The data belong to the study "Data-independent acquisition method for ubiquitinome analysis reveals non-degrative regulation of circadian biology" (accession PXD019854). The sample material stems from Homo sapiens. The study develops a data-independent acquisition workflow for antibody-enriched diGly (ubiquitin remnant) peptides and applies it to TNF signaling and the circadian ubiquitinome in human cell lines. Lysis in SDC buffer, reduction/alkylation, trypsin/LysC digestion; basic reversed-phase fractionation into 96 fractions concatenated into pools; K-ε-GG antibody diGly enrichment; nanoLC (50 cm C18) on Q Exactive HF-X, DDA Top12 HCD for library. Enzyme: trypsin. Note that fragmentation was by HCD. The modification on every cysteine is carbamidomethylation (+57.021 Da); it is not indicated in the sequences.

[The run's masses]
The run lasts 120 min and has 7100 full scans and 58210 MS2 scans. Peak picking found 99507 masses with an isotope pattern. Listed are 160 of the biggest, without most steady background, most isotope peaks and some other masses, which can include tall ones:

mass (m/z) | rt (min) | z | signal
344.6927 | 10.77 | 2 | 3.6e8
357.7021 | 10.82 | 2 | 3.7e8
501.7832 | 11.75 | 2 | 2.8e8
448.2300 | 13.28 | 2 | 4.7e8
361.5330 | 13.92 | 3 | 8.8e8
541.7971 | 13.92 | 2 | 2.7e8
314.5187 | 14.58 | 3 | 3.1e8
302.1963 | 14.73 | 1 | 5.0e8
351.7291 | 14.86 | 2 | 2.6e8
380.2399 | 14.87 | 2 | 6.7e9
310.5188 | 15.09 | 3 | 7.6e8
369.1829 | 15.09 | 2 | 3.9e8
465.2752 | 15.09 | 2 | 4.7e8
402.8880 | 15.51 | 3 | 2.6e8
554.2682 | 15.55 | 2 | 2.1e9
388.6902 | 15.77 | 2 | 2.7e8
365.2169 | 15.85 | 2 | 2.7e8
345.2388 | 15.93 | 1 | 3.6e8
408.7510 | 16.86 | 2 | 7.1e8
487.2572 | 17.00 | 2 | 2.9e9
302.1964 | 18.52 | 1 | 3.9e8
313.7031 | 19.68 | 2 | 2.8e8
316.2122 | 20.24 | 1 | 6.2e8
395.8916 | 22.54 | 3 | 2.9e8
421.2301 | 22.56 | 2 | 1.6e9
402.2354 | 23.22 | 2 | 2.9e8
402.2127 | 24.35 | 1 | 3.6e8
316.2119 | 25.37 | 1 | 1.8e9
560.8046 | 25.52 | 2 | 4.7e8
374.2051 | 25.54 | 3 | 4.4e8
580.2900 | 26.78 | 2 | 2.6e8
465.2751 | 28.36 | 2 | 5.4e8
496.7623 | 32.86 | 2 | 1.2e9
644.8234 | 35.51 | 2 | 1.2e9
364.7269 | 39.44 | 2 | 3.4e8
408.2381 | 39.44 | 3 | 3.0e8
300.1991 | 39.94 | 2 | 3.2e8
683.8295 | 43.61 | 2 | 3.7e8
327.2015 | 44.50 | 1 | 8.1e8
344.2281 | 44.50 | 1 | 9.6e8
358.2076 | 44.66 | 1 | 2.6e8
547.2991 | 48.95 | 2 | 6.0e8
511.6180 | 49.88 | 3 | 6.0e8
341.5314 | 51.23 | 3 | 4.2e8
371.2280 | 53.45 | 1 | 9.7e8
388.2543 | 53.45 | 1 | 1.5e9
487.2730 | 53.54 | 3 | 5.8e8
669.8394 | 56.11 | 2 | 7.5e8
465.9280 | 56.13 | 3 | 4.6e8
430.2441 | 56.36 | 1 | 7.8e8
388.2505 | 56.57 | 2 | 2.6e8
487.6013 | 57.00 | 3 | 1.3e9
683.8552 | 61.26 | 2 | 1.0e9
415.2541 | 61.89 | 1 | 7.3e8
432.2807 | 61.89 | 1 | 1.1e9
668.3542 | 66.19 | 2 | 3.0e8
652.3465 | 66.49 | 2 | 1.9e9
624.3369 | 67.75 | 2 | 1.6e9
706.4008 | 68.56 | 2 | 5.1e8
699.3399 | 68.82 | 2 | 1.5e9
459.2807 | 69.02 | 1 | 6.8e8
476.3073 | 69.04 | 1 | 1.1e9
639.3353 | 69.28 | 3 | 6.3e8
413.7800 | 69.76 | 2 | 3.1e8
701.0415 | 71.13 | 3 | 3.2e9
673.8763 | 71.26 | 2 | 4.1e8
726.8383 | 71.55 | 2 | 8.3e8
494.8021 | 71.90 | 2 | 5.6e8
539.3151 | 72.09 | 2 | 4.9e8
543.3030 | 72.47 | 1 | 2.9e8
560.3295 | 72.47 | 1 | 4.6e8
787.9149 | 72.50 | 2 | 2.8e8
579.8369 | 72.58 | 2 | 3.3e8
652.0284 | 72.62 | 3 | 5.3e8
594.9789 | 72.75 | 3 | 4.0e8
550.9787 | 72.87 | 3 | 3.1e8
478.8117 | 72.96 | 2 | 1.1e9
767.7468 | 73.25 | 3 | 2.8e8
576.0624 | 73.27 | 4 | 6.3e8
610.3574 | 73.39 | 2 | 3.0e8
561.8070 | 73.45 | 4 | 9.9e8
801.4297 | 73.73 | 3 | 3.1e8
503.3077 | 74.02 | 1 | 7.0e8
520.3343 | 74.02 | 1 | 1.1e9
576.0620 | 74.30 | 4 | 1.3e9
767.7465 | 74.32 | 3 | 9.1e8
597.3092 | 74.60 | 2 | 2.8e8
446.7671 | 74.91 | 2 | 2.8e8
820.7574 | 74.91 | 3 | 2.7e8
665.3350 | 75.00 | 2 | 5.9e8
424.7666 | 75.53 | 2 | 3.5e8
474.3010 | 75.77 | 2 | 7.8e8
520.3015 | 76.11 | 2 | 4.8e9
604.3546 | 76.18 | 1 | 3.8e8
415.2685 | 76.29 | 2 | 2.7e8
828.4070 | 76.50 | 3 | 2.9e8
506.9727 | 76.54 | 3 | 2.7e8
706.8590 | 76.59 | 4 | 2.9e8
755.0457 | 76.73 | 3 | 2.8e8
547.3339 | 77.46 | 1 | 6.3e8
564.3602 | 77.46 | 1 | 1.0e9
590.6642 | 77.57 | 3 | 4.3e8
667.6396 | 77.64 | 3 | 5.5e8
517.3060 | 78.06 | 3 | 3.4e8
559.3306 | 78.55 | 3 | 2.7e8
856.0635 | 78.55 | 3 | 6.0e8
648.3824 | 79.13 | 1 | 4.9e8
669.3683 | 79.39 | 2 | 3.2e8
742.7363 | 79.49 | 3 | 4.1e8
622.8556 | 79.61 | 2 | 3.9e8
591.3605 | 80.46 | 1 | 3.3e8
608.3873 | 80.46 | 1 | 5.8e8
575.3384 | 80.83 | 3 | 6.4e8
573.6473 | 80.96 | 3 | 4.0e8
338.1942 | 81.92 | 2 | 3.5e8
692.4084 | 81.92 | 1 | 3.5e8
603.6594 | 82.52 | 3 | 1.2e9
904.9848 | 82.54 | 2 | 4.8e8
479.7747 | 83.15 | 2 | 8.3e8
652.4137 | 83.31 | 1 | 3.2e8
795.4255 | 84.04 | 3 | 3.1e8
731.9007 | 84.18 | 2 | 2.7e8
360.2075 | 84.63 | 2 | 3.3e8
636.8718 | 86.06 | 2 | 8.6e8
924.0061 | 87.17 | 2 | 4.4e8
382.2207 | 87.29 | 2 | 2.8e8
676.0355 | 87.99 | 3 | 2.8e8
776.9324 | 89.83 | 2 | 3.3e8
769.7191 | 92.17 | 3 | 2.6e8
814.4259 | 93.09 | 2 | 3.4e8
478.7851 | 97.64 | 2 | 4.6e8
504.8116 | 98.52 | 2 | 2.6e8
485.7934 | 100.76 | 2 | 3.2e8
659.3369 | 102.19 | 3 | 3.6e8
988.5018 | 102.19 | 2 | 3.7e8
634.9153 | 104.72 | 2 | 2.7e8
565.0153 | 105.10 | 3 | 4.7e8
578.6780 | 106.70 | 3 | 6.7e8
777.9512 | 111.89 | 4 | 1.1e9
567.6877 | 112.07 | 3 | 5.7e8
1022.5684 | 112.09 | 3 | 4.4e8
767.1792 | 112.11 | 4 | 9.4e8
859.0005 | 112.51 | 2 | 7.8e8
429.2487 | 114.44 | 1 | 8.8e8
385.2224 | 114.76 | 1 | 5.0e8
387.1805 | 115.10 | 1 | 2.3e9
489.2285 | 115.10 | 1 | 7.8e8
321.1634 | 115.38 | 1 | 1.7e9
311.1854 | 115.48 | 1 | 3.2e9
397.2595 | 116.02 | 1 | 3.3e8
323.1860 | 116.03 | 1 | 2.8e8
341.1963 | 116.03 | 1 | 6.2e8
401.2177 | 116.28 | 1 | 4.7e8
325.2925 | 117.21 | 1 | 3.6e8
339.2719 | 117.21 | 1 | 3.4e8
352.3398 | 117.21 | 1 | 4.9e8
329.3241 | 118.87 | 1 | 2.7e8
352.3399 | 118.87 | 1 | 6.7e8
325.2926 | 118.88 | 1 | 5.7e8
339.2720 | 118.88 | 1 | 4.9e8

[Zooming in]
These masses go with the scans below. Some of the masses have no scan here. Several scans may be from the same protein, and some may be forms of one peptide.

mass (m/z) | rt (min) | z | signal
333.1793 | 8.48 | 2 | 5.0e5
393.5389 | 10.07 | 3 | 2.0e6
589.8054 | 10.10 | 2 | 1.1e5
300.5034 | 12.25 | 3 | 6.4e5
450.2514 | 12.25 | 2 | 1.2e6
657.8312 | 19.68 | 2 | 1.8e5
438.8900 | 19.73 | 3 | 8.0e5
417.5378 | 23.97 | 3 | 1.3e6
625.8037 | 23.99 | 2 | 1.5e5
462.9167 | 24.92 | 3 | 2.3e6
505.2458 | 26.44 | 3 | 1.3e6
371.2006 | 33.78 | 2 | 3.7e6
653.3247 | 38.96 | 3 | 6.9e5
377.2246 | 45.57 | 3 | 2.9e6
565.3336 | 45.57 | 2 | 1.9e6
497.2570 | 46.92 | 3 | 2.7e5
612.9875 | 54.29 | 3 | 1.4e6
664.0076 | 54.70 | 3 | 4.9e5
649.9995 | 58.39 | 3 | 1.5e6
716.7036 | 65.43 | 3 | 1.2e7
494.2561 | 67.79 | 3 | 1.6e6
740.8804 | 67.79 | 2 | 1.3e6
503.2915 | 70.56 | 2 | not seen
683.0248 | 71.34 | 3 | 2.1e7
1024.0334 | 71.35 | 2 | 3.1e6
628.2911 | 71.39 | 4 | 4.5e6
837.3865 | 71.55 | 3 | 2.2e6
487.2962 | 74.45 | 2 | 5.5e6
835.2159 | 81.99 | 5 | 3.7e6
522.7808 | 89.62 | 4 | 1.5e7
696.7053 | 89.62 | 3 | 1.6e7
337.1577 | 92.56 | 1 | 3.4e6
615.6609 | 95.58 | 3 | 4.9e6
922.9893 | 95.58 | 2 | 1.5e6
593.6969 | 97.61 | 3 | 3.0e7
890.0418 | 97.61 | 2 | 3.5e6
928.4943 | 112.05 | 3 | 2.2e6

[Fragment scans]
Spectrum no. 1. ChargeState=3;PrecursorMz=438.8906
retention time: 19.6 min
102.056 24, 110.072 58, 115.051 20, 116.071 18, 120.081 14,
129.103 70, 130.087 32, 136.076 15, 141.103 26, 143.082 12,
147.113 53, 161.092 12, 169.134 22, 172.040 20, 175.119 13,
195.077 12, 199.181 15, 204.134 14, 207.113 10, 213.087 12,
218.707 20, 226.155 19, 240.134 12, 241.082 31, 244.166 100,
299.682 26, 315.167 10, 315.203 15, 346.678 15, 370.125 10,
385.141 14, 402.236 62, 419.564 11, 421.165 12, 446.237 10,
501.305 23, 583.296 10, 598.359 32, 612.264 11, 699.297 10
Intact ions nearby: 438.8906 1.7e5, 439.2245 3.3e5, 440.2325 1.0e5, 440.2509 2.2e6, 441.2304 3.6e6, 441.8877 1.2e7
Candidates, best first:
1. EEEK(gg)SPVSAPK (almost certain, 99%)
Protein: Krueppel-like factor 10 (KLF10, Q13118)
Peak annotations:
| m/z | ion |
|---|---|
| 244.166 | y2 |
| 129.103 | y1-H2O |
| 402.236 | y4 |
| 147.113 | y1 |
| 130.087 | y1-NH3 |
| 598.359 | y6 |
| 241.082 | b2-H2O |
| 299.682 | y6²⁺ |
| 102.056 | a1 |
| 501.305 | y5 |
| 226.155 | y2-H2O |
| 315.203 | y3 |
| 612.264 | b4-H2O |
| 370.125 | b3-H2O |
| 699.297 | b5-H2O |

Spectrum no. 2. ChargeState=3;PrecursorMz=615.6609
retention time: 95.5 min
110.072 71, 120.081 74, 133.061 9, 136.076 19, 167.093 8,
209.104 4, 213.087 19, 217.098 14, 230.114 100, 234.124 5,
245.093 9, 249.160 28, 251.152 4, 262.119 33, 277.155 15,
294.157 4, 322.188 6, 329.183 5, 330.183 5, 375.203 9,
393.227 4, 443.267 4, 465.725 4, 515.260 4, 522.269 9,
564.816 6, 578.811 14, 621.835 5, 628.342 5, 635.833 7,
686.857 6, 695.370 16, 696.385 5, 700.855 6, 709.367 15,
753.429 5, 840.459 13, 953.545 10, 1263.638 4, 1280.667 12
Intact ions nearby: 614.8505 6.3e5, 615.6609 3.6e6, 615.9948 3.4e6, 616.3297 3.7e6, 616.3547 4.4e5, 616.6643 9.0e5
Candidates, best first:
1. FNLLAHLADDLGHVVPN (almost certain, 99%)
Protein: Large ribosomal subunit protein mL50 (MRPL50, Q8N5N7)
Peak annotations:
| m/z | ion |
|---|---|
| 230.114 | y2 |
| 120.081 | imm. F |
| 110.072 | imm. H |
| 262.119 | b2 |
| 213.087 | y2-NH3 |
| 709.367 | b13²⁺ |
| 1280.667 | b12 |
| 133.061 | y1 |
| 375.203 | b3 |
| 245.093 | b2-NH3 |
| 700.855 | b13-NH3²⁺ |
| 322.188 | LAH internal |
| 234.124 | a2 |
| 696.385 | b6 |
| 329.183 | y3 |
| 294.157 | GHV internal |
| 1263.638 | b12-NH3 |
| 251.152 | HL internal |
| 393.227 | AHLA internal |
| 209.104 | AH internal |

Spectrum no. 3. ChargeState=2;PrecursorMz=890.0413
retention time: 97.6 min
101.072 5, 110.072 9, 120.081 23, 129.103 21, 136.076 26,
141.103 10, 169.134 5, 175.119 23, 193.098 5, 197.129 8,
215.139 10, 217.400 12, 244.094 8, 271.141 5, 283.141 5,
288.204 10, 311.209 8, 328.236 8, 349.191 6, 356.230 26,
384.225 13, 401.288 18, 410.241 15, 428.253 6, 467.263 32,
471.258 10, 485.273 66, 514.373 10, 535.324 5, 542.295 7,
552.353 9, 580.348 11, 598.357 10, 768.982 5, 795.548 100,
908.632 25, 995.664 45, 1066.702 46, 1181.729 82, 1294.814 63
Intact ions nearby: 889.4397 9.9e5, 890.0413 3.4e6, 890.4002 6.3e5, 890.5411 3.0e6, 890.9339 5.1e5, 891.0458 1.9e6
Candidates, best first:
1. ELK(gg)LN(deam)ASLPALLLIR (highly likely, 90%)
Protein: V-type proton ATPase subunit S1 (ATP6AP1, Q15904)
Peak annotations:
| m/z | ion |
|---|---|
| 795.548 | y7 |
| 1181.729 | y11 |
| 485.273 | b3 |
| 1294.814 | y12 |
| 1066.702 | y10 |
| 995.664 | y9 |
| 467.263 | b3-H2O |
| 356.230 | LK(gg) internal |
| 908.632 | y8 |
| 175.119 | y1 |
| 401.288 | y3 |
| 580.348 | b4-H2O |
| 514.373 | y4 |
| 215.139 | a2 |
| 471.258 | K(gg)LN(deam) internal |
| 288.204 | y2 |
| 598.357 | b4 |
| 328.236 | LK(gg)-CO internal |
| 542.295 | K(gg)LN(deam)A internal |
| 768.982 | y13²⁺ |

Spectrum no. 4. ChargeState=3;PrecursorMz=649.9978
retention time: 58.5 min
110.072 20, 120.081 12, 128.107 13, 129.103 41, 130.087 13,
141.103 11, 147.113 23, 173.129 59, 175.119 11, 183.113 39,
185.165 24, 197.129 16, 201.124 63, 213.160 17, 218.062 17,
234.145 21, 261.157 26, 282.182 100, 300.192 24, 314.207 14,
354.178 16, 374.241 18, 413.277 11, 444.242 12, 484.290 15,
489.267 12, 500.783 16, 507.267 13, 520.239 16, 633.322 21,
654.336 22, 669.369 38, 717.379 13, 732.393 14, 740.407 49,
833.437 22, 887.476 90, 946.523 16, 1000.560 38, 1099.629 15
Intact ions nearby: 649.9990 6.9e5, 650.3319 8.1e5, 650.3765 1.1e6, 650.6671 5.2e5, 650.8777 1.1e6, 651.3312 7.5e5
Candidates, best first:
1. (pyro)-QLIEAHEQGK(gg)DIDLNK (highly likely, 90%)
Protein: Elongator complex protein 3 (ELP3, Q9H9T3)
Peak annotations:
| m/z | ion |
|---|---|
| 129.103 | y1-H2O |
| 261.157 | y2 |
| 147.113 | y1 |
| 110.072 | imm. H |
| 374.241 | y3 |
| 197.129 | a2 |
| 717.379 | y6 |
| 130.087 | y1-NH3 |
| 489.267 | y4 |

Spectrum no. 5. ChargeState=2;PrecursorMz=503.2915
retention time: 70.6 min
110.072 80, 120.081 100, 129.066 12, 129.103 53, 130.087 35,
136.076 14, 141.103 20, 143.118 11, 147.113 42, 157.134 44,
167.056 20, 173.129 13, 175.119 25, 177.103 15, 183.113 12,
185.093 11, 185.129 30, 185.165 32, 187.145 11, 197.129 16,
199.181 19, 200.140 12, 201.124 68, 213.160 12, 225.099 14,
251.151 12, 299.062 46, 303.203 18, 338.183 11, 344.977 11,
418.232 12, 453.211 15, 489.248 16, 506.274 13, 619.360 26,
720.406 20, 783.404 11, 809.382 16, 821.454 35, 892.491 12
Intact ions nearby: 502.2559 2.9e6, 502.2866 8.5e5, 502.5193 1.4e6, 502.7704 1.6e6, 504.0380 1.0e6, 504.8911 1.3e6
Candidates, best first:
1. LATTLW(diox)LR (highly likely, 90%)
Protein: Reticulophagy regulator 2 (RETREG2, Q8NC44)
Peak annotations:
| m/z | ion |
|---|---|
| 157.134 | a2 |
| 821.454 | y6 |
| 185.129 | b2 |
| 619.360 | y4 |
| 175.119 | y1 |
| 720.406 | y5 |
| 489.248 | y3-NH3 |
| 506.274 | y3 |
| 892.491 | y7 |

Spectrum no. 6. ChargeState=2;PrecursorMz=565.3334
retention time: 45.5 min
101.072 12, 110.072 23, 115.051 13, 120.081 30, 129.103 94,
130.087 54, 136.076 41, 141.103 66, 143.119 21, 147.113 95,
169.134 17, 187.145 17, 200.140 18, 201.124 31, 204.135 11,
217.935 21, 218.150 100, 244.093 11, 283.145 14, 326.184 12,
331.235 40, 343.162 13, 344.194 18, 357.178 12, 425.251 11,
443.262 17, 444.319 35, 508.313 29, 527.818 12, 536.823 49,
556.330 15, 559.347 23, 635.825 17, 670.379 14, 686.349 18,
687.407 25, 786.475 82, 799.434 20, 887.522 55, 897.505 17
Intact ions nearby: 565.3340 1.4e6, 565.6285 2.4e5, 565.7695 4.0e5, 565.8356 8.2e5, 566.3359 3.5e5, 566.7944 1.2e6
Candidates, best first:
1. K(gg)TVQDLLAK (almost certain, 99%)
Protein: Tuftelin (TUFT1, Q9NNX1)
Peak annotations:
| m/z | ion |
|---|---|
| 218.150 | y2 |
| 147.113 | y1 |
| 129.103 | y1-H2O |
| 786.475 | y7 |
| 887.522 | y8 |
| 130.087 | y1-NH3 |
| 331.235 | y3 |
| 444.319 | y4 |
| 201.124 | y2-NH3 |
| 687.407 | y6 |
| 559.347 | y5 |
| 799.434 | b6 |
| 344.194 | b2 |
| 200.140 | y2-H2O |
| 686.349 | b5 |
| 443.262 | b3 |
| 556.330 | p-H2O²⁺ |
| 670.379 | y6-NH3 |
| 343.162 | VQD internal |
| 101.072 | imm. Q |
| 357.178 | QDL internal |
| 326.184 | b2-H2O |
| 244.093 | QD internal |
| 425.251 | b3-H2O |

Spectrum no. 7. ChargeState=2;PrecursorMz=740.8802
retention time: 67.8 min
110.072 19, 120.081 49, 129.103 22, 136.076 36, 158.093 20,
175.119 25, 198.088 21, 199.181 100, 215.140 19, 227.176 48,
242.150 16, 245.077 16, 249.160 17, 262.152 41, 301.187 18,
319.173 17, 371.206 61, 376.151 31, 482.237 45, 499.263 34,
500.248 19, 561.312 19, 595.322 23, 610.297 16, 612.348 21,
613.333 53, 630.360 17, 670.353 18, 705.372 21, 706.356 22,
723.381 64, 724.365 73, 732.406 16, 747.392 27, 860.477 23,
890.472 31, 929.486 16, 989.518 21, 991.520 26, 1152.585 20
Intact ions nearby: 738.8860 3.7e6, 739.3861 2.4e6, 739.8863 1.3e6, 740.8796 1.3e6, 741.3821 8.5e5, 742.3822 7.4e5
Candidates, best first:
1. GTGLYELWK(gg)SGR (almost certain, 99%)
Protein: Elongator complex protein 3 (ELP3, Q9H9T3)
Peak annotations:
| m/z | ion |
|---|---|
| 136.076 | imm. Y |
| 747.392 | y5 |
| 175.119 | y1 |
| 860.477 | y6 |
| 198.088 | b3-H2O |
| 989.518 | y7 |
| 1152.585 | y8 |
| 158.093 | y1-NH3 |
| 561.312 | y4 |
| 319.173 | y3 |

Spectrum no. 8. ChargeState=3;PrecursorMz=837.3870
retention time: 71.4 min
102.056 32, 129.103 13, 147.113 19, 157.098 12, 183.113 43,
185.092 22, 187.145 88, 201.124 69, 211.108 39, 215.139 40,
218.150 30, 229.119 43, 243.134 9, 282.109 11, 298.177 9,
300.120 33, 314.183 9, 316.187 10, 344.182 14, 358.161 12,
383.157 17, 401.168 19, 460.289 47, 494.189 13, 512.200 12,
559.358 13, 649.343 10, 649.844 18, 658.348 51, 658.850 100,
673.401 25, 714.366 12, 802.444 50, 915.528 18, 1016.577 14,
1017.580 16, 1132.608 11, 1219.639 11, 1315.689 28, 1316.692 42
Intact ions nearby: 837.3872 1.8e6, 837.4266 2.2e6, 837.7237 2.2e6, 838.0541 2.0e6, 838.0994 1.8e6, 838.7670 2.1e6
Candidates, best first:
1. DPTK(gg)FQHQGFGM(ox)LLM(ox)EEAER (about even, 50%)
Protein: Elongator complex protein 3 (ELP3, Q9H9T3), if the peptide is right
Peak annotations:
| m/z | ion |
|---|---|
| 102.056 | imm. E |
| 185.092 | a2 |

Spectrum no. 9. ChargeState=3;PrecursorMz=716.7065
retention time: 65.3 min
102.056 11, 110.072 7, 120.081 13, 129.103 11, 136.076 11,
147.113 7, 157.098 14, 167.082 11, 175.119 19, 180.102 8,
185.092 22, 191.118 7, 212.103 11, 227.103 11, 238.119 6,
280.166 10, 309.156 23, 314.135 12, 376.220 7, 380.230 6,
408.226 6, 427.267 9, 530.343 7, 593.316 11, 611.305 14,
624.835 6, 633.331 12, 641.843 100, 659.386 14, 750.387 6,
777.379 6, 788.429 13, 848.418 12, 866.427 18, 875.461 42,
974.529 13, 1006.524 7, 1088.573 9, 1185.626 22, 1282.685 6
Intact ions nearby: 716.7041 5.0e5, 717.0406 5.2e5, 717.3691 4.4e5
Candidates, best first:
1. SPEPSLPSAPPNVSEEK(gg)LR (almost certain, 99%)
Protein: Solute carrier organic anion transporter family member 4C1 (SLCO4C1, Q6ZQN7)
Peak annotations:
| m/z | ion |
|---|---|
| 641.843 | y10²⁺ |
| 875.461 | y6 |
| 309.156 | PPN internal |
| 185.092 | b2 |
| 1185.626 | y9 |
| 175.119 | y1 |
| 866.427 | b9 |
| 157.098 | a2 |
| 611.305 | b6 |
| 659.386 | y4 |
| 788.429 | y5 |
| 974.529 | y7 |
| 314.135 | b3 |
| 848.418 | b9-H2O |
| 633.331 | y10-NH3²⁺ |
| 593.316 | y9²⁺ |
| 102.056 | imm. E |
| 167.082 | b2-H2O |
| 212.103 | PN internal |
| 227.103 | PE internal |
| 1088.573 | y8 |
| 530.343 | y3 |
| 408.226 | PPNV internal |
| 1282.685 | y10 |
| 777.379 | b8-H2O |

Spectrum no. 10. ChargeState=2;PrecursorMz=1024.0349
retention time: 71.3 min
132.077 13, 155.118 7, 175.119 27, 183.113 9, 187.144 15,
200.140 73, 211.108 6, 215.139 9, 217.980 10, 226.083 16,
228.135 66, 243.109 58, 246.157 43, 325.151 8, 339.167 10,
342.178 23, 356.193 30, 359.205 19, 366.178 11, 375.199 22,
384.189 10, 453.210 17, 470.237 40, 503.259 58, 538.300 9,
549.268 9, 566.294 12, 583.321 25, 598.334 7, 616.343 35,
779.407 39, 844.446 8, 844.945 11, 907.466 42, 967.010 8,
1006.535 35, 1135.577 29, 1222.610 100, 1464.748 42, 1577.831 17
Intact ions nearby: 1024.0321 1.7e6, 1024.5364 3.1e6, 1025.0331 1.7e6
Candidates, best first:
1. NINQLK(gg)SEVQYIQEAR (almost certain, 99%)
Protein: Tuftelin (TUFT1, Q9NNX1)
Peak annotations:
| m/z | ion |
|---|---|
| 1222.610 | y10 |
| 200.140 | a2 |
| 228.135 | b2 |
| 503.259 | y4 |
| 243.109 | NQ internal |
| 246.157 | y2 |
| 907.466 | y7 |
| 1464.748 | y11 |
| 470.237 | b4 |
| 779.407 | y6 |
| 1006.535 | y8 |
| 616.343 | y5 |
| 356.193 | INQ internal |
| 1135.577 | y9 |
| 175.119 | y1 |
| 583.321 | b5 |
| 342.178 | b3 |
| 375.199 | y3 |
| 453.210 | b4-NH3 |
| 1577.831 | y12 |
| 566.294 | b5-NH3 |
| 844.945 | y13-H2O²⁺+i |
| 844.446 | y13-H2O²⁺ |
| 967.010 | y15²⁺ |
| 325.151 | b3-NH3 |
| 598.334 | y5-H2O |
| 211.108 | b2-NH3 |

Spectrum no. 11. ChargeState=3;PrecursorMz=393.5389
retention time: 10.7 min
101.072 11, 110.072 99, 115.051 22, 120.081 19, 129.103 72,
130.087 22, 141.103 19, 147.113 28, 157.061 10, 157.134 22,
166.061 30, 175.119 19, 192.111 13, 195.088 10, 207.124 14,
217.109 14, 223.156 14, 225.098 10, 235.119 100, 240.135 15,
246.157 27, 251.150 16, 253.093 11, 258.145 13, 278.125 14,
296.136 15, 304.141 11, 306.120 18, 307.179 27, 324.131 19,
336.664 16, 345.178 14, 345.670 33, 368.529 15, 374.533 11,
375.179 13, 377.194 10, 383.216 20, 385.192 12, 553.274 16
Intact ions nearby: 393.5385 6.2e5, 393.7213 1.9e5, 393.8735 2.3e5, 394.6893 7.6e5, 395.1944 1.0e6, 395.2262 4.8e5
Candidates, best first:
1. SDHLTK(gg)HAR (highly likely, 90%)
Protein: Krueppel-like factor 10 (KLF10, Q13118) (or a close relative)
Peak annotations:
| m/z | ion |
|---|---|
| 110.072 | imm. H |
| 246.157 | y2 |
| 383.216 | y3 |
| 175.119 | y1 |
| 192.111 | y3²⁺ |

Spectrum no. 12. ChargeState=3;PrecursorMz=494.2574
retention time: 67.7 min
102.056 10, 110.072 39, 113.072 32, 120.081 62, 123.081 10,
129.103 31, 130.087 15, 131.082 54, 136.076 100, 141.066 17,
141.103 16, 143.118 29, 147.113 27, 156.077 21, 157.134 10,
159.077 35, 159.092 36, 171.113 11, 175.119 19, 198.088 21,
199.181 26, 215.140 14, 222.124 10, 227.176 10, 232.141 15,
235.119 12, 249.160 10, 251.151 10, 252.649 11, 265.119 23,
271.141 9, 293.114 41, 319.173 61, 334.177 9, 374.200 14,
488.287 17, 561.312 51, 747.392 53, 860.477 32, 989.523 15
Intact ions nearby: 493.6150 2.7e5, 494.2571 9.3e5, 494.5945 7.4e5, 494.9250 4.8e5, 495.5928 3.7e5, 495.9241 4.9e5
Same neutral mass as scan 7, at another charge and at about the same time. Shared peaks include scan 7's y1, y3, y4, y5, y6 and y7.
Candidates, best first:
1. GTGLYELWK(gg)SGR (almost certain, 99%)
Protein: Elongator complex protein 3 (ELP3, Q9H9T3)
Peak annotations:
| m/z | ion |
|---|---|
| 136.076 | imm. Y |
| 319.173 | y3 |
| 131.082 | a2 |
| 747.392 | y5 |
| 561.312 | y4 |
| 293.114 | YE internal |
| 159.092 | imm. W |
| 159.077 | b2 |
| 860.477 | y6 |
| 143.118 | GL-CO internal |
| 265.119 | YE-CO internal |
| 198.088 | b3-H2O |
| 175.119 | y1 |
| 141.066 | b2-H2O |
| 989.523 | y7 |
| 232.141 | y2 |
| 374.200 | y5²⁺ |
| 171.113 | GL internal |
| 102.056 | imm. E |
| 334.177 | GLY internal |

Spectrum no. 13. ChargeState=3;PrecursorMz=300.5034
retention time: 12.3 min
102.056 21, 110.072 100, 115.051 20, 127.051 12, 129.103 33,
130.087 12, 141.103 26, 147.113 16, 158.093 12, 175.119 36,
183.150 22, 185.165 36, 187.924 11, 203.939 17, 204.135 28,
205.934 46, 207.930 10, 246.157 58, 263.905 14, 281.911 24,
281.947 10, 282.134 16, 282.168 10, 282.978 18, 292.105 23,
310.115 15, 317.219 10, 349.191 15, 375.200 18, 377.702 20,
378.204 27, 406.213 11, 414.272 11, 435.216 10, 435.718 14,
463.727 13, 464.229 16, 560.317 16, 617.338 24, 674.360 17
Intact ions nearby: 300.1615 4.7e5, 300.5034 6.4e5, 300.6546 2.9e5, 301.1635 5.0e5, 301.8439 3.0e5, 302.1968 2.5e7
Candidates, best first:
1. K(gg)NEPLGK (highly likely, 90%)
Protein: Telomere-associated protein RIF1 (RIF1, Q5UIP0)
Peak annotations:
| m/z | ion |
|---|---|
| 129.103 | y1-H2O |
| 204.135 | y2 |
| 102.056 | imm. E |
| 147.113 | y1 |
| 130.087 | y1-NH3 |
| 414.272 | y4 |
| 317.219 | y3 |

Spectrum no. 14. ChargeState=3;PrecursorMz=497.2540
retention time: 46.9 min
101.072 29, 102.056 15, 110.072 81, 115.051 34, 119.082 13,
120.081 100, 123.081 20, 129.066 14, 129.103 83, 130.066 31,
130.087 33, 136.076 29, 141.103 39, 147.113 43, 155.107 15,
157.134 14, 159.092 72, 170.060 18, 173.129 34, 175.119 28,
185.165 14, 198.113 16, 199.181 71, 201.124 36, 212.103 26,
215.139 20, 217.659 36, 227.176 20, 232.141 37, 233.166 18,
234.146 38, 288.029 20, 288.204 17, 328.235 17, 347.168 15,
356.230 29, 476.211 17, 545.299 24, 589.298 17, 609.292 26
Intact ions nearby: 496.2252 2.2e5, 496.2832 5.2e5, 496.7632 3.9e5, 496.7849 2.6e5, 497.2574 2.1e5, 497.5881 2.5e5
Candidates, best first:
1. K(gg)LPNWQM(ox)EVSK (more likely than not, 65%)
Protein: Krueppel-like factor 10 (KLF10, Q13118), if the peptide is right
Peak annotations:
| m/z | ion |
|---|---|
| 129.103 | y1-H2O |
| 159.092 | imm. W |
| 147.113 | y1 |
| 234.146 | y2 |
| 130.087 | y1-NH3 |
| 356.230 | b2 |
| 101.072 | imm. Q |
| 609.292 | y5 |
| 328.235 | a2 |
| 102.056 | imm. E |

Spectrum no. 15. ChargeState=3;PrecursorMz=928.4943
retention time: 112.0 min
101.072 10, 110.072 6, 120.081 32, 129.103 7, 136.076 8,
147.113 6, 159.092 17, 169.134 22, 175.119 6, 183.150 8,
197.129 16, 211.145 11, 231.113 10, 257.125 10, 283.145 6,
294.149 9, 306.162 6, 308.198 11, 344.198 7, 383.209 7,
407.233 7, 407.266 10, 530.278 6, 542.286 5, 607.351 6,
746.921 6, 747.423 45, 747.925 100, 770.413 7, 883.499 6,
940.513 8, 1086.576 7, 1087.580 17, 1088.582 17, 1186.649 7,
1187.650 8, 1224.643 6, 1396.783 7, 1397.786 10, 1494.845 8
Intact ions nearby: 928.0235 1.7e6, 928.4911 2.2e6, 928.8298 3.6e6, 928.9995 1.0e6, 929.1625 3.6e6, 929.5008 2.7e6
Candidates, best first:
1. GAQLSTLGHM(ox)VLFPVWFLYSLLM(ox)K (highly likely, 90%)
Protein: NADH-cytochrome b5 reductase 3 (CYB5R3, P00387)
Peak annotations:
| m/z | ion |
|---|---|
| 120.081 | imm. F |
| 159.092 | imm. W |
| 101.072 | a2 |
| 257.125 | b3 |
| 294.149 | y2 |
| 136.076 | imm. Y |
| 344.198 | FPV internal |
| 770.413 | y6 |
| 383.209 | PVW internal |
| 129.103 | y1-H2O |
| 407.233 | y3 |
| 607.351 | y5 |
| 110.072 | imm. H |
| 1224.643 | b12 |
| 147.113 | y1 |
| 530.278 | FPVW internal |
| 883.499 | y7 |

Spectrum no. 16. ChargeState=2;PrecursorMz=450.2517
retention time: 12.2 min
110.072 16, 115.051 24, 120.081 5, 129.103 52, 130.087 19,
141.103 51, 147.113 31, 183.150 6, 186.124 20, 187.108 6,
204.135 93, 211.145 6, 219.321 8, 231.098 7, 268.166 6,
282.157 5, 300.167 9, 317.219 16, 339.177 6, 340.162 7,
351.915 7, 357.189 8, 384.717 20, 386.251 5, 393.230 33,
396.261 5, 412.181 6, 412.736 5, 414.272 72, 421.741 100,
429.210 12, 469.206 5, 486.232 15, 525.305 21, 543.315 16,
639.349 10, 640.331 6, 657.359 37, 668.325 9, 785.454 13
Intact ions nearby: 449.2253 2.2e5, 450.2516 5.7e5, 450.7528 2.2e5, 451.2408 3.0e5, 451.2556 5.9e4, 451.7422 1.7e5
The same neutral mass as scan 13, in a different charge state and at about the same time. Recurring here: that scan's y1, y2, y3 and y4.
Candidates, best first:
1. K(gg)NEPLGK (almost certain, 99%)
Protein: Telomere-associated protein RIF1 (RIF1, Q5UIP0)
Peak annotations:
| m/z | ion |
|---|---|
| 204.135 | y2 |
| 414.272 | y4 |
| 129.103 | y1-H2O |
| 657.359 | y6 |
| 147.113 | y1 |
| 525.305 | y5-H2O |
| 186.124 | y2-H2O |
| 130.087 | y1-NH3 |
| 317.219 | y3 |
| 543.315 | y5 |
| 486.232 | b3 |
| 639.349 | y6-H2O |
| 357.189 | b2 |
| 340.162 | b2-NH3 |
| 187.108 | y2-NH3 |
| 640.331 | y6-NH3 |
| 183.150 | PL-CO internal |
| 268.166 | PLG internal |
| 211.145 | PL internal |
| 339.177 | b2-H2O |
| 469.206 | b3-NH3 |
| 396.261 | y4-H2O |

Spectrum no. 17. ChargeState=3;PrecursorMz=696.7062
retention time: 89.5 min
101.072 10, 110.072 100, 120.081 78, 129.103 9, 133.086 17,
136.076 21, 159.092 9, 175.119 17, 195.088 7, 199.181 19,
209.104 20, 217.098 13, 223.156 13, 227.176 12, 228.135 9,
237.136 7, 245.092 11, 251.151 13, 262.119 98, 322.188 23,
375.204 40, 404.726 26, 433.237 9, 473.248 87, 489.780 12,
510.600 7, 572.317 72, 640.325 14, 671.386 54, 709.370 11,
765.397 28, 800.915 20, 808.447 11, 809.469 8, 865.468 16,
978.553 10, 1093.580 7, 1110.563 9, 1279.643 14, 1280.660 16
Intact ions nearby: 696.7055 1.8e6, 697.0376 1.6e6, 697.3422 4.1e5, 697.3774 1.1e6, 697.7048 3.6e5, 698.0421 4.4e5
Compared with scan 2, this peptide measures about 243.14 Da heavier. Shared peaks include scan 2's b2, b3, b12 and b13²⁺. Shifted by that mass: that scan's y2 to 473.248 (y4 here), y3 to 572.317 (y5 here).
Candidates, best first:
1. FNLLAHLADDLGHVVPNSR (almost certain, 99%)
Protein: Large ribosomal subunit protein mL50 (MRPL50, Q8N5N7)
Peak annotations:
| m/z | ion |
|---|---|
| 110.072 | imm. H |
| 262.119 | b2 |
| 473.248 | y4 |
| 120.081 | imm. F |
| 572.317 | y5 |
| 671.386 | y6 |
| 375.204 | b3 |
| 765.397 | y14²⁺ |
| 404.726 | y7²⁺ |
| 322.188 | LAH internal |
| 800.915 | y15²⁺ |
| 209.104 | AH internal |
| 199.181 | LL-CO internal |
| 175.119 | y1 |
| 865.468 | y8 |
| 1280.660 | b12 |
| 640.325 | y12²⁺ |
| 1279.643 | y12 |
| 251.151 | HL internal |
| 223.156 | HL-CO internal |
| 227.176 | LL internal |
| 489.780 | y9²⁺ |
| 245.092 | b2-NH3 |
| 808.447 | y7 |
| 709.370 | b13²⁺ |
| 978.553 | y9 |
| 1110.563 | b10 |
| 433.237 | y8²⁺ |
| 228.135 | NL internal |
| 809.469 | b7 |
| 195.088 | GH internal |
| 1093.580 | y10 |
| 237.136 | HV internal |

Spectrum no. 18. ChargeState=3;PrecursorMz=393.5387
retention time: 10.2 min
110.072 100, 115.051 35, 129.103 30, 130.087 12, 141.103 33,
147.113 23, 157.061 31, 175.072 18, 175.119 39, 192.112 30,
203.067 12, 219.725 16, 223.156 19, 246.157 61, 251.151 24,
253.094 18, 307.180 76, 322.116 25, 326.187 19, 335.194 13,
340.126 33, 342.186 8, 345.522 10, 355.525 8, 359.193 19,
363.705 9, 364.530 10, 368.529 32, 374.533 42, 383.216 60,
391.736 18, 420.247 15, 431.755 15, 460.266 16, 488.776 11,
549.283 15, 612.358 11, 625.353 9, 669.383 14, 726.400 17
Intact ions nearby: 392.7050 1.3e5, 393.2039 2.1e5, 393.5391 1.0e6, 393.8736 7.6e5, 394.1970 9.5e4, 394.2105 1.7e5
The same precursor as scan 11. Shared peaks include that scan's y1, y2, y3 and y3²⁺.
Candidates, best first:
1. SDHLTK(gg)HAR (almost certain, 99%)
Protein: Krueppel-like factor 10 (KLF10, Q13118) (or a close relative)
Peak annotations:
| m/z | ion |
|---|---|
| 110.072 | imm. H |
| 246.157 | y2 |
| 383.216 | y3 |
| 175.119 | y1 |
| 340.126 | b3 |
| 192.112 | y3²⁺ |
| 322.116 | b3-H2O |
| 251.151 | HL internal |
| 326.187 | y7³⁺ |
| 223.156 | HL-CO internal |
| 253.094 | DH internal |
| 175.072 | a2 |
| 726.400 | y5 |
| 420.247 | y6²⁺ |
| 203.067 | b2 |
| 488.776 | y7²⁺ |
| 364.530 | y8³⁺ |
| 625.353 | y4 |
| 363.705 | y5²⁺ |

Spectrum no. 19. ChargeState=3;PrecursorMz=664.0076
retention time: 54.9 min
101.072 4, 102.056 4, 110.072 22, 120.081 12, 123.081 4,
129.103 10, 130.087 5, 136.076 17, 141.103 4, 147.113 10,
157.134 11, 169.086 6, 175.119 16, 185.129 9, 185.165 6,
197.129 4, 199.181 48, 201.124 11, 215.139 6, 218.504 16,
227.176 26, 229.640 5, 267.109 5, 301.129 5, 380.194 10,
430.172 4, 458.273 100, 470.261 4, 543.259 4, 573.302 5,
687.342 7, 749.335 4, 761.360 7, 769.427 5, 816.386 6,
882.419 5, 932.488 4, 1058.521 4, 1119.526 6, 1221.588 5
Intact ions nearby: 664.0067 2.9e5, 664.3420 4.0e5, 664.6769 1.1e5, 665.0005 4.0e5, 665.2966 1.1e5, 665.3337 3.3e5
Candidates, best first:
1. ILLEHYYK(gg)ENDPSVR (almost certain, 99%)
Protein: Integrator complex subunit 4 (INTS4, Q96HW7)
Peak annotations:
| m/z | ion |
|---|---|
| 458.273 | y4 |
| 199.181 | a2 |
| 227.176 | b2 |
| 110.072 | imm. H |
| 136.076 | imm. Y |
| 175.119 | y1 |
| 380.194 | LEH internal |
| 687.342 | y6 |
| 761.360 | y11²⁺ |
| 816.386 | y7 |
| 769.427 | b6 |
| 882.419 | y13²⁺ |
| 573.302 | y5 |
| 1221.588 | y9 |
| 267.109 | EH internal |
| 301.129 | HY internal |
| 229.640 | y4²⁺ |
| 543.259 | LEHY internal |
| 102.056 | imm. E |
| 1058.521 | y8 |
| 932.488 | b7 |
| 430.172 | EHY internal |

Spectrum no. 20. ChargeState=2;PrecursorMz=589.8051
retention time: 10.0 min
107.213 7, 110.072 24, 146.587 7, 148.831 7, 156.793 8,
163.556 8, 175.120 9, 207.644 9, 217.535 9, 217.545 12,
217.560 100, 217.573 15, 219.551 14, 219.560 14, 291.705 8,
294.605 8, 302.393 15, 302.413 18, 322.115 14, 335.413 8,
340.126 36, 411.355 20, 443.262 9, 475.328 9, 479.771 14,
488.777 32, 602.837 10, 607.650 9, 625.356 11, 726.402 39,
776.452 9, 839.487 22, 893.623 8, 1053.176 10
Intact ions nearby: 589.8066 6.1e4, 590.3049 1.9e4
The same neutral mass as scan 18, at another charge and at about the same time. Recurring here: scan 18's b3, y1, y4, y5 and y7²⁺.
Candidates, best first:
1. SDHLTK(gg)HAR (almost certain, 99%)
Protein: Krueppel-like factor 10 (KLF10, Q13118) (or a close relative)
Peak annotations:
| m/z | ion |
|---|---|
| 726.402 | y5 |
| 340.126 | b3 |
| 488.777 | y7²⁺ |
| 110.072 | imm. H |
| 839.487 | y6 |
| 322.115 | b3-H2O |
| 479.771 | y7-H2O²⁺ |
| 625.356 | y4 |
| 175.120 | y1 |

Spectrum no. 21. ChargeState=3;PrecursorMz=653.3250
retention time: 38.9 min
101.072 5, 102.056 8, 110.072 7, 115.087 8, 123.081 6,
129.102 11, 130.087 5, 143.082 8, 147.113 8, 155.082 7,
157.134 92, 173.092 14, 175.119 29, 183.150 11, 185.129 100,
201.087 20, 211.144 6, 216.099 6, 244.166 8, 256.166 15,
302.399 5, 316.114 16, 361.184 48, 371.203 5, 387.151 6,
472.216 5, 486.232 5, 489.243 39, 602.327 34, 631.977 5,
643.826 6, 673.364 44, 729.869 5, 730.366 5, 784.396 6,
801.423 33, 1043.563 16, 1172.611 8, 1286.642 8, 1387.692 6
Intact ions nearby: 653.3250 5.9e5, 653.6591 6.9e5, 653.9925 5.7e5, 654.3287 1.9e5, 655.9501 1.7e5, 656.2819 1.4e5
Candidates, best first:
1. LAAEDATNEK(gg)QALQGER (almost certain, 99%)
Protein: Neurofilament light polypeptide (NEFL, P07196)
Peak annotations:
| m/z | ion |
|---|---|
| 185.129 | b2 |
| 157.134 | a2 |
| 361.184 | y3 |
| 673.364 | y6 |
| 489.243 | y4 |
| 602.327 | y5 |
| 801.423 | y7 |
| 175.119 | y1 |
| 201.087 | AE internal |
| 316.114 | AED internal |
| 1043.563 | y8 |
| 256.166 | b3 |
| 173.092 | AT internal |
| 1172.611 | y9 |
| 143.082 | AA internal |
| 102.056 | imm. E |
| 1286.642 | y10 |
| 115.087 | AA-CO internal |
| 155.082 | AT-H2O internal |
| 784.396 | y7-NH3 |
| 1387.692 | y11 |
| 216.099 | TN internal |
| 387.151 | AAED internal |
| 643.826 | y10²⁺ |
| 730.366 | y12²⁺+i |
| 729.869 | y12²⁺ |
| 371.203 | K(gg)Q internal |
| 101.072 | imm. Q |
| 472.216 | y4-NH3 |
| 486.232 | NEK(gg) internal |

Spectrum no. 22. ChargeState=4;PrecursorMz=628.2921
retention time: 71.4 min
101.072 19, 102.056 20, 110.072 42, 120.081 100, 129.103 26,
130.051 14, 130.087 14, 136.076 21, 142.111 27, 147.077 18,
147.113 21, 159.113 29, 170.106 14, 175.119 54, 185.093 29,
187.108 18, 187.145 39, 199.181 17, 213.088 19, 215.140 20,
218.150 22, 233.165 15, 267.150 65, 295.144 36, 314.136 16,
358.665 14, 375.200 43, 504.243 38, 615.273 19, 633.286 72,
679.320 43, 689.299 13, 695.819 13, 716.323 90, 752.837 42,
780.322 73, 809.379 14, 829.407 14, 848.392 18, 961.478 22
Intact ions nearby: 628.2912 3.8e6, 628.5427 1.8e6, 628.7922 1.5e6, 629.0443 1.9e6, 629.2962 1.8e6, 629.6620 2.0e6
Candidates, best first:
1. DPTK(gg)FQHQGFGM(ox)LLM(ox)EEAER (almost certain, 99%)
Protein: Elongator complex protein 3 (ELP3, Q9H9T3)
Peak annotations:
| m/z | ion |
|---|---|
| 120.081 | imm. F |
| 716.323 | y6-CH4SO |
| 780.322 | y6 |
| 633.286 | y5 |
| 175.119 | y1 |
| 679.320 | b11²⁺ |
| 375.200 | y3 |
| 752.837 | b12²⁺ |
| 110.072 | imm. H |
| 504.243 | y4 |
| 185.093 | a2 |
| 102.056 | imm. E |
| 615.273 | y5-H2O |
| 101.072 | imm. Q |
| 213.088 | b2 |
| 314.136 | b3 |
| 829.407 | y7-CH4SO |
| 809.379 | b13²⁺ |

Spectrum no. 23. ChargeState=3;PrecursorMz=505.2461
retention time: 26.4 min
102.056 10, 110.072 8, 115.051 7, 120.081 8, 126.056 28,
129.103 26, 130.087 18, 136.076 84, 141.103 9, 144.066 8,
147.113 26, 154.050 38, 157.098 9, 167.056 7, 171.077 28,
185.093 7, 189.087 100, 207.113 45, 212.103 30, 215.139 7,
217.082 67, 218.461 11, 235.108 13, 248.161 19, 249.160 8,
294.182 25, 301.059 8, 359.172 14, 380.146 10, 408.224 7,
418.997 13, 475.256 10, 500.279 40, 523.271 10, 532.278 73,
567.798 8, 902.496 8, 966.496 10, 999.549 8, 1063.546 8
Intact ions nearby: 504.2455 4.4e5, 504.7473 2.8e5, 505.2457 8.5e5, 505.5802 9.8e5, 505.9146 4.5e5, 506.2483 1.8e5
Candidates, best first:
1. SEYAPSEK(gg)M(ox)ITK (almost certain, 99%)
Protein: Phytanoyl-CoA dioxygenase, peroxisomal (PHYH, O14832)
Peak annotations:
| m/z | ion |
|---|---|
| 189.087 | a2 |
| 136.076 | imm. Y |
| 532.278 | y8²⁺ |
| 217.082 | b2 |
| 207.113 | YA-CO internal |
| 500.279 | y8-CH4SO²⁺ |
| 129.103 | y1-H2O |
| 147.113 | y1 |
| 248.161 | y2 |
| 130.087 | y1-NH3 |
| 235.108 | YA internal |
| 102.056 | imm. E |
| 523.271 | y8-H2O²⁺ |
| 380.146 | b3 |
| 966.496 | y7 |
| 157.098 | PS-CO internal |
| 999.549 | y8-CH4SO |
| 1063.546 | y8 |
| 567.798 | y9²⁺ |
| 902.496 | y7-CH4SO |
| 185.093 | PS internal |
| 215.139 | IT internal |

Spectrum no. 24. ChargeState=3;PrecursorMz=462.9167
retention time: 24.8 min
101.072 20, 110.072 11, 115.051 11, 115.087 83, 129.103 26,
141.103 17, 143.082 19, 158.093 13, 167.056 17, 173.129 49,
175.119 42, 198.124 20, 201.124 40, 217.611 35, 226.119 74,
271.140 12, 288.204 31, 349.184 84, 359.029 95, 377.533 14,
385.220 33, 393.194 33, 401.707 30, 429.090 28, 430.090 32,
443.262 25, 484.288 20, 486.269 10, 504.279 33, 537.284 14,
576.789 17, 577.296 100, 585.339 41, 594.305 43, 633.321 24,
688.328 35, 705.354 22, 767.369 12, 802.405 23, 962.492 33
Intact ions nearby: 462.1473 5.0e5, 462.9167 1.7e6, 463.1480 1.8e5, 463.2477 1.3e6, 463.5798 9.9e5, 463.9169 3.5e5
Candidates, best first:
1. AAK(gg)VTPQIDSSR (almost certain, 99%)
Protein: Krueppel-like factor 10 (KLF10, Q13118)
Peak annotations:
| m/z | ion |
|---|---|
| 577.296 | y5 |
| 349.184 | y3 |
| 115.087 | a2 |
| 226.119 | PQ internal |
| 173.129 | VT-CO internal |
| 175.119 | y1 |
| 585.339 | b5 |
| 201.124 | VT internal |
| 688.328 | y6-NH3 |
| 385.220 | b3 |
| 393.194 | y7-NH3²⁺ |
| 401.707 | y7²⁺ |
| 443.262 | K(gg)VT internal |
| 802.405 | y7 |
| 705.354 | y6 |
| 101.072 | imm. Q |
| 484.288 | b4 |
| 198.124 | PQ-CO internal |
| 143.082 | b2 |
| 158.093 | y1-NH3 |

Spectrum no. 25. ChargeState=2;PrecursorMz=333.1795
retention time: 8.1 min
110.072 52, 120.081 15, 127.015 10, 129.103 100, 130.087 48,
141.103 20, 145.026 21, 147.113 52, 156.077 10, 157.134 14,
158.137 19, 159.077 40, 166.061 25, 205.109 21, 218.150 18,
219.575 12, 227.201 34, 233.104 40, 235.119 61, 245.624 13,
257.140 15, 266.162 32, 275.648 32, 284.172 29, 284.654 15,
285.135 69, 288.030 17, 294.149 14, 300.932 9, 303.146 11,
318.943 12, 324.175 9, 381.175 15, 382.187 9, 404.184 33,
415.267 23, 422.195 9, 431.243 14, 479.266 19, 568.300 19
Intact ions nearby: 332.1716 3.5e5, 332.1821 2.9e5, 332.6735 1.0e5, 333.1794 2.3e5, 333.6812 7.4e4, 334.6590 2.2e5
Candidates, best first: no reliable match

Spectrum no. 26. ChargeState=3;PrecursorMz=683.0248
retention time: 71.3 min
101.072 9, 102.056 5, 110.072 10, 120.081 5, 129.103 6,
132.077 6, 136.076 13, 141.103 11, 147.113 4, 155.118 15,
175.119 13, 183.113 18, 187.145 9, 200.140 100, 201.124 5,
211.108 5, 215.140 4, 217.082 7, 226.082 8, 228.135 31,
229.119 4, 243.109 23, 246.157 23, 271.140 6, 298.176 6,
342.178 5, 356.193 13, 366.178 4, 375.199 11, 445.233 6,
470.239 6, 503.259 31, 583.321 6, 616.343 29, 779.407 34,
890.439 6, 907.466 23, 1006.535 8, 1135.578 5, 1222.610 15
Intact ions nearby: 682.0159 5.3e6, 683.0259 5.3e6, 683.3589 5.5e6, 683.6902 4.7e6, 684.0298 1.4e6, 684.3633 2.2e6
The same neutral mass as scan 10, in a different charge state and at about the same time. Recurring here: that scan's y3, y4, y5, y6, y7, y8, y9 and y10.
Candidates, best first:
1. NINQLK(gg)SEVQYIQEAR (almost certain, 99%)
Protein: Tuftelin (TUFT1, Q9NNX1)
Peak annotations:
| m/z | ion |
|---|---|
| 200.140 | a2 |
| 779.407 | y6 |
| 503.259 | y4 |
| 228.135 | b2 |
| 616.343 | y5 |
| 243.109 | NQ internal |
| 907.466 | y7 |
| 246.157 | y2 |
| 1222.610 | y10 |
| 136.076 | imm. Y |
| 175.119 | y1 |
| 356.193 | INQ internal |
| 375.199 | y3 |
| 101.072 | imm. Q |
| 1006.535 | y8 |
| 217.082 | SE internal |
| 890.439 | y7-NH3 |
| 583.321 | b5 |
| 445.233 | y7-H2O²⁺ |
| 470.239 | b4 |
| 342.178 | b3 |
| 102.056 | imm. E |
| 1135.578 | y9 |
| 211.108 | b2-NH3 |
| 201.124 | EV-CO internal |
| 229.119 | EV internal |

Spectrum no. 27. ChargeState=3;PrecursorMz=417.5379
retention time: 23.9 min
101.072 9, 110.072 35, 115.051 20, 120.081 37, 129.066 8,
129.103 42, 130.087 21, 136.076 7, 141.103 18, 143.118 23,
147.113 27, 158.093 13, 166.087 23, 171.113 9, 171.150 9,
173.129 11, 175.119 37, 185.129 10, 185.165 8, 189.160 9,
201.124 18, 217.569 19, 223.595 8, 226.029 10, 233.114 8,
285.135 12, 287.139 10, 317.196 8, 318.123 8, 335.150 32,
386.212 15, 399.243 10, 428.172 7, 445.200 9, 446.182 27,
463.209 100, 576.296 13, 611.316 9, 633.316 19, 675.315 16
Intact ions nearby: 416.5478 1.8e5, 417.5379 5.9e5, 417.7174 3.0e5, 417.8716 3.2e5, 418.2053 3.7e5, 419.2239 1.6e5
Candidates, best first:
1. M(ox)K(gg)DLGIQCR (almost certain, 99%)
Protein: Elongator complex protein 3 (ELP3, Q9H9T3)
Peak annotations:
| m/z | ion |
|---|---|
| 463.209 | y3 |
| 175.119 | y1 |
| 335.150 | y2 |
| 446.182 | y3-NH3 |
| 633.316 | y5 |
| 675.315 | b5 |
| 576.296 | y4 |
| 158.093 | y1-NH3 |
| 101.072 | imm. Q |
| 445.200 | y3-H2O |
| 611.316 | b5-CH4SO |
| 223.595 | y3-NH3²⁺ |
| 318.123 | y2-NH3 |

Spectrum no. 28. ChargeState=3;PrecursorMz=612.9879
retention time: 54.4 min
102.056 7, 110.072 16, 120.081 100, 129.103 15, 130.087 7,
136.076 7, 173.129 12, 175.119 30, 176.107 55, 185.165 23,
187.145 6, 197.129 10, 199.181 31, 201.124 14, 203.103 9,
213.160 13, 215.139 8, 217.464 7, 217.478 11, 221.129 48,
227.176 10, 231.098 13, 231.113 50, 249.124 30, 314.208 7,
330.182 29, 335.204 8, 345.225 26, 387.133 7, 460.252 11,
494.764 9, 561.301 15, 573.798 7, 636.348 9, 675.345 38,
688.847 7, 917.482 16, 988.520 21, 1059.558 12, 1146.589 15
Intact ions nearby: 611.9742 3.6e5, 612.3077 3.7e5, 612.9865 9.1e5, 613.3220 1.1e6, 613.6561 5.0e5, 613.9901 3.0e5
Candidates, best first:
1. FTVLTESAAK(gg)NTDAVR (almost certain, 99%)
Protein: Neurofilament light polypeptide (NEFL, P07196)
Peak annotations:
| m/z | ion |
|---|---|
| 120.081 | imm. F |
| 231.113 | b2-H2O |
| 221.129 | a2 |
| 675.345 | y6 |
| 175.119 | y1 |
| 249.124 | b2 |
| 330.182 | b3-H2O |
| 345.225 | y3 |
| 185.165 | VL-CO internal |
| 988.520 | y8 |
| 917.482 | y7 |
| 1146.589 | y10 |
| 561.301 | y5 |
| 201.124 | TV internal |
| 213.160 | VL internal |
| 231.098 | TE internal |
| 1059.558 | y9 |
| 173.129 | TV-CO internal |
| 460.252 | y4 |
| 197.129 | LT-H2O internal |
| 494.764 | y8²⁺ |
| 203.103 | TE-CO internal |
| 215.139 | LT internal |
| 688.847 | y12²⁺ |
| 573.798 | y10²⁺ |
| 314.208 | TVL internal |
| 102.056 | imm. E |
| 187.145 | LT-CO internal |

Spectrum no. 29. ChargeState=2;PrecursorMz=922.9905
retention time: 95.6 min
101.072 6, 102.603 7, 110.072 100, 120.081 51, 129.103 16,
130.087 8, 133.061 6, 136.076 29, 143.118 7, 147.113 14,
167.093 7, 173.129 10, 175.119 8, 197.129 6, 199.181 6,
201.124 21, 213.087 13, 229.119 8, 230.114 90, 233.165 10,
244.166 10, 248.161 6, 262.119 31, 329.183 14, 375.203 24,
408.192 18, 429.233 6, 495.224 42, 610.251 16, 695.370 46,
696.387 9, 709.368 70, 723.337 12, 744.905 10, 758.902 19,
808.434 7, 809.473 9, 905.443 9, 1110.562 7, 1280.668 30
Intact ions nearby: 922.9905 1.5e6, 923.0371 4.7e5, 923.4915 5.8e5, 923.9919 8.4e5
The same neutral mass as scan 2, at another charge and at about the same time. Recurring here: that scan's b2, b3, b6, b12, b13²⁺, y1, y2 and y3.
Candidates, best first:
1. FNLLAHLADDLGHVVPN (almost certain, 99%)
Protein: Large ribosomal subunit protein mL50 (MRPL50, Q8N5N7)
Peak annotations:
| m/z | ion |
|---|---|
| 110.072 | imm. H |
| 230.114 | y2 |
| 709.368 | b13²⁺ |
| 120.081 | imm. F |
| 262.119 | b2 |
| 1280.668 | b12 |
| 375.203 | b3 |
| 201.124 | DL-CO internal |
| 758.902 | b14²⁺ |
| 329.183 | y3 |
| 213.087 | y2-NH3 |
| 696.387 | b6 |
| 809.473 | b7 |
| 229.119 | DL internal |
| 1110.562 | b10 |
| 808.434 | b15²⁺ |
| 133.061 | y1 |
| 197.129 | VP internal |

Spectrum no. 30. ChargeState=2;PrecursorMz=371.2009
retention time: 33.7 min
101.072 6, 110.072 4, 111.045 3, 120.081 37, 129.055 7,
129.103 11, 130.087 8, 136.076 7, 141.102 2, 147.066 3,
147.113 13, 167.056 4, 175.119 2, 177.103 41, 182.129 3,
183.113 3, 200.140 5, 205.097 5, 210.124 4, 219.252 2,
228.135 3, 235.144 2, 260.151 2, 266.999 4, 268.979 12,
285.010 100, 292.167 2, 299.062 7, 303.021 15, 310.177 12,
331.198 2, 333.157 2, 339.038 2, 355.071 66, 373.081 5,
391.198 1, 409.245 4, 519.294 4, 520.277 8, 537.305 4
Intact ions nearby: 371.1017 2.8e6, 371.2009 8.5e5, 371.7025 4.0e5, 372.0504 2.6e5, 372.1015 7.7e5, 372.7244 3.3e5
Candidates, best first: no reliable match

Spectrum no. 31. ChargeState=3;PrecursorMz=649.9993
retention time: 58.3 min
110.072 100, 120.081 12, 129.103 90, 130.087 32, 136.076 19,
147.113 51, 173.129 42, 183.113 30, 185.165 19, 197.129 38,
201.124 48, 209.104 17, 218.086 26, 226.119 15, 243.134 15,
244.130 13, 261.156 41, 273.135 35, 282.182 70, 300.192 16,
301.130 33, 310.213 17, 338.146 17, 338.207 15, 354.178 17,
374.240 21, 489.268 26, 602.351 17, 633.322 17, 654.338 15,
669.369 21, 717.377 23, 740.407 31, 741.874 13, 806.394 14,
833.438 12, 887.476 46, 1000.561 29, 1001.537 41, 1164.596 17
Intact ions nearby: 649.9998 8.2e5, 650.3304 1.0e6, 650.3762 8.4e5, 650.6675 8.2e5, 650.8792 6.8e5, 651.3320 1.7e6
Same precursor as scan 4 and at about the same time. The peaks in common include that scan's y1, y2, y3, y4 and y6.
Candidates, best first:
1. (pyro)-QLIEAHEQGK(gg)DIDLNK (highly likely, 90%)
Protein: Elongator complex protein 3 (ELP3, Q9H9T3)
Peak annotations:
| m/z | ion |
|---|---|
| 110.072 | imm. H |
| 129.103 | y1-H2O |
| 147.113 | y1 |
| 261.156 | y2 |
| 197.129 | a2 |
| 130.087 | y1-NH3 |
| 489.268 | y4 |
| 717.377 | y6 |
| 374.240 | y3 |
| 338.146 | EAH internal |
| 310.213 | a3 |
| 602.351 | y5 |
| 338.207 | b3 |
| 244.130 | y2-NH3 |

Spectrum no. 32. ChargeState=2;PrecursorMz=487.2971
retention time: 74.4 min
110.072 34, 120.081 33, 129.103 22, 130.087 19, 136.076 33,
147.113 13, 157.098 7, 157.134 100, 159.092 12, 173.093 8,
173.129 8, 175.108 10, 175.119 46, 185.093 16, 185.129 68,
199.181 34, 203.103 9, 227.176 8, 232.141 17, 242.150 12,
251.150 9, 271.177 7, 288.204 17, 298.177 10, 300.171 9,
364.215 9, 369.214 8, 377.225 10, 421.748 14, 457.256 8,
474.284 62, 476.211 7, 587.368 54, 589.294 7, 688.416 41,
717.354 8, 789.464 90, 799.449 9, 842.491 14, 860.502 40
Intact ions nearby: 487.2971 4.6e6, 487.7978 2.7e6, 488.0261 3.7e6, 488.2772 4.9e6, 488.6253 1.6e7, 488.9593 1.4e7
Against scan 5, this peptide measures about 31.99 Da lighter. The peaks in common include scan 5's b2 and y1. Moved by the same mass: that scan's y3 to 474.284, y4 to 587.368, y5 to 688.416, y6 to 789.464, y7 to 860.502.
Candidates, best first:
1. LATTLWLR (almost certain, 99%)
Protein: Reticulophagy regulator 2 (RETREG2, Q8NC44)
Peak annotations:
| m/z | ion |
|---|---|
| 157.134 | a2 |
| 789.464 | y6 |
| 185.129 | b2 |
| 474.284 | y3 |
| 587.368 | y4 |
| 175.119 | y1 |
| 688.416 | y5 |
| 860.502 | y7 |
| 288.204 | y2 |
| 185.093 | TT-H2O internal |
| 842.491 | y7-H2O |
| 421.748 | y7-H2O²⁺ |
| 159.092 | imm. W |
| 175.108 | TT-CO internal |
| 203.103 | TT internal |
| 300.171 | LW internal |
| 369.214 | b4-H2O |
| 173.093 | AT internal |
| 457.256 | y3-NH3 |
| 271.177 | y2-NH3 |

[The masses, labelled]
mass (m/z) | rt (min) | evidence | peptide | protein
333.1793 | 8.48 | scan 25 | unknown | -
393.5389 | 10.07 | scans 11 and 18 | SDHLTK(gg)HAR | KLF10 (or a close relative)
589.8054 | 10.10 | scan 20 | SDHLTK(gg)HAR | KLF10 (or a close relative)
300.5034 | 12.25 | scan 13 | K(gg)NEPLGK | RIF1
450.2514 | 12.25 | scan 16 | K(gg)NEPLGK | RIF1
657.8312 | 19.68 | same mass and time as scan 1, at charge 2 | EEEK(gg)SPVSAPK | KLF10
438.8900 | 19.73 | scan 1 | EEEK(gg)SPVSAPK | KLF10
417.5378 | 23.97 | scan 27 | M(ox)K(gg)DLGIQCR | ELP3
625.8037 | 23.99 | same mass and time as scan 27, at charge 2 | M(ox)K(gg)DLGIQCR | ELP3
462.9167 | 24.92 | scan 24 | AAK(gg)VTPQIDSSR | KLF10
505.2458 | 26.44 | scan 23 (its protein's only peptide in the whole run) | SEYAPSEK(gg)M(ox)ITK | PHYH (rests on one peptide)
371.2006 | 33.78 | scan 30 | unknown | -
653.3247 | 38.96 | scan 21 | LAAEDATNEK(gg)QALQGER | NEFL
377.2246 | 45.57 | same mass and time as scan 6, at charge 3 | K(gg)TVQDLLAK | TUFT1
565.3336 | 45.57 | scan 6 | K(gg)TVQDLLAK | TUFT1
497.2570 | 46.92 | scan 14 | K(gg)LPNWQM(ox)EVSK (uncertain) | KLF10, if the peptide is right
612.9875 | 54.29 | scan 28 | FTVLTESAAK(gg)NTDAVR | NEFL
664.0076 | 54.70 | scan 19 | ILLEHYYK(gg)ENDPSVR | INTS4
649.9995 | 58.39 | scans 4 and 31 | (pyro)-QLIEAHEQGK(gg)DIDLNK | ELP3
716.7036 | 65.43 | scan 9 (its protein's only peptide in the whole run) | SPEPSLPSAPPNVSEEK(gg)LR | SLCO4C1 (rests on one peptide)
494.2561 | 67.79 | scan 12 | GTGLYELWK(gg)SGR | ELP3
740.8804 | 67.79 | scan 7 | GTGLYELWK(gg)SGR | ELP3
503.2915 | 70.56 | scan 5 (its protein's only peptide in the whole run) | LATTLW(diox)LR | RETREG2 (rests on one peptide)
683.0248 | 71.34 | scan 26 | NINQLK(gg)SEVQYIQEAR | TUFT1
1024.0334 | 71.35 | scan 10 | NINQLK(gg)SEVQYIQEAR | TUFT1
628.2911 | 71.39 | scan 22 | DPTK(gg)FQHQGFGM(ox)LLM(ox)EEAER | ELP3
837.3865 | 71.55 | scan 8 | DPTK(gg)FQHQGFGM(ox)LLM(ox)EEAER (uncertain) | ELP3, if the peptide is right
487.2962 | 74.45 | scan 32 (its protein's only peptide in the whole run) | LATTLWLR | RETREG2 (rests on one peptide)
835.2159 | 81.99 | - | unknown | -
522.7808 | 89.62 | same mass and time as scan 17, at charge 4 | FNLLAHLADDLGHVVPNSR | MRPL50
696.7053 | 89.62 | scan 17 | FNLLAHLADDLGHVVPNSR | MRPL50
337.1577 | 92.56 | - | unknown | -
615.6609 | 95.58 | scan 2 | FNLLAHLADDLGHVVPN | MRPL50
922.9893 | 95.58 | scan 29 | FNLLAHLADDLGHVVPN | MRPL50
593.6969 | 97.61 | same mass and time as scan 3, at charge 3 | ELK(gg)LN(deam)ASLPALLLIR | ATP6AP1
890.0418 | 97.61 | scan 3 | ELK(gg)LN(deam)ASLPALLLIR | ATP6AP1
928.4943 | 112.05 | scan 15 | GAQLSTLGHM(ox)VLFPVWFLYSLLM(ox)K | CYB5R3

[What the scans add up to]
- Scans 1, 11, 18, 20 and 24: 3 peptides of Krueppel-like factor 10 (KLF10, Q13118). These scans cover residues 136-146, 354-365 and 441-449 of its 480 residues. 1 of the peptides could also come from a close relative. Scan 14 may belong here too.
- Scans 2, 17 and 29: 2 peptides of Large ribosomal subunit protein mL50 (MRPL50, Q8N5N7). These scans cover residues 98-116 of its 158 residues.
- Scans 4, 7, 12, 22, 27 and 31: 4 peptides of Elongator complex protein 3 (ELP3, Q9H9T3). These scans cover residues 25-40, 325-336, 391-399 and 488-507 of its 547 residues. Scan 8 may belong here too.
- Scans 6, 10 and 26: 2 peptides of Tuftelin (TUFT1, Q9NNX1). These scans cover residues 95-110 and 174-182 of its 390 residues.
- Scans 21 and 28: 2 peptides of Neurofilament light polypeptide (NEFL, P07196). These scans cover residues 148-164 and 284-299 of its 543 residues.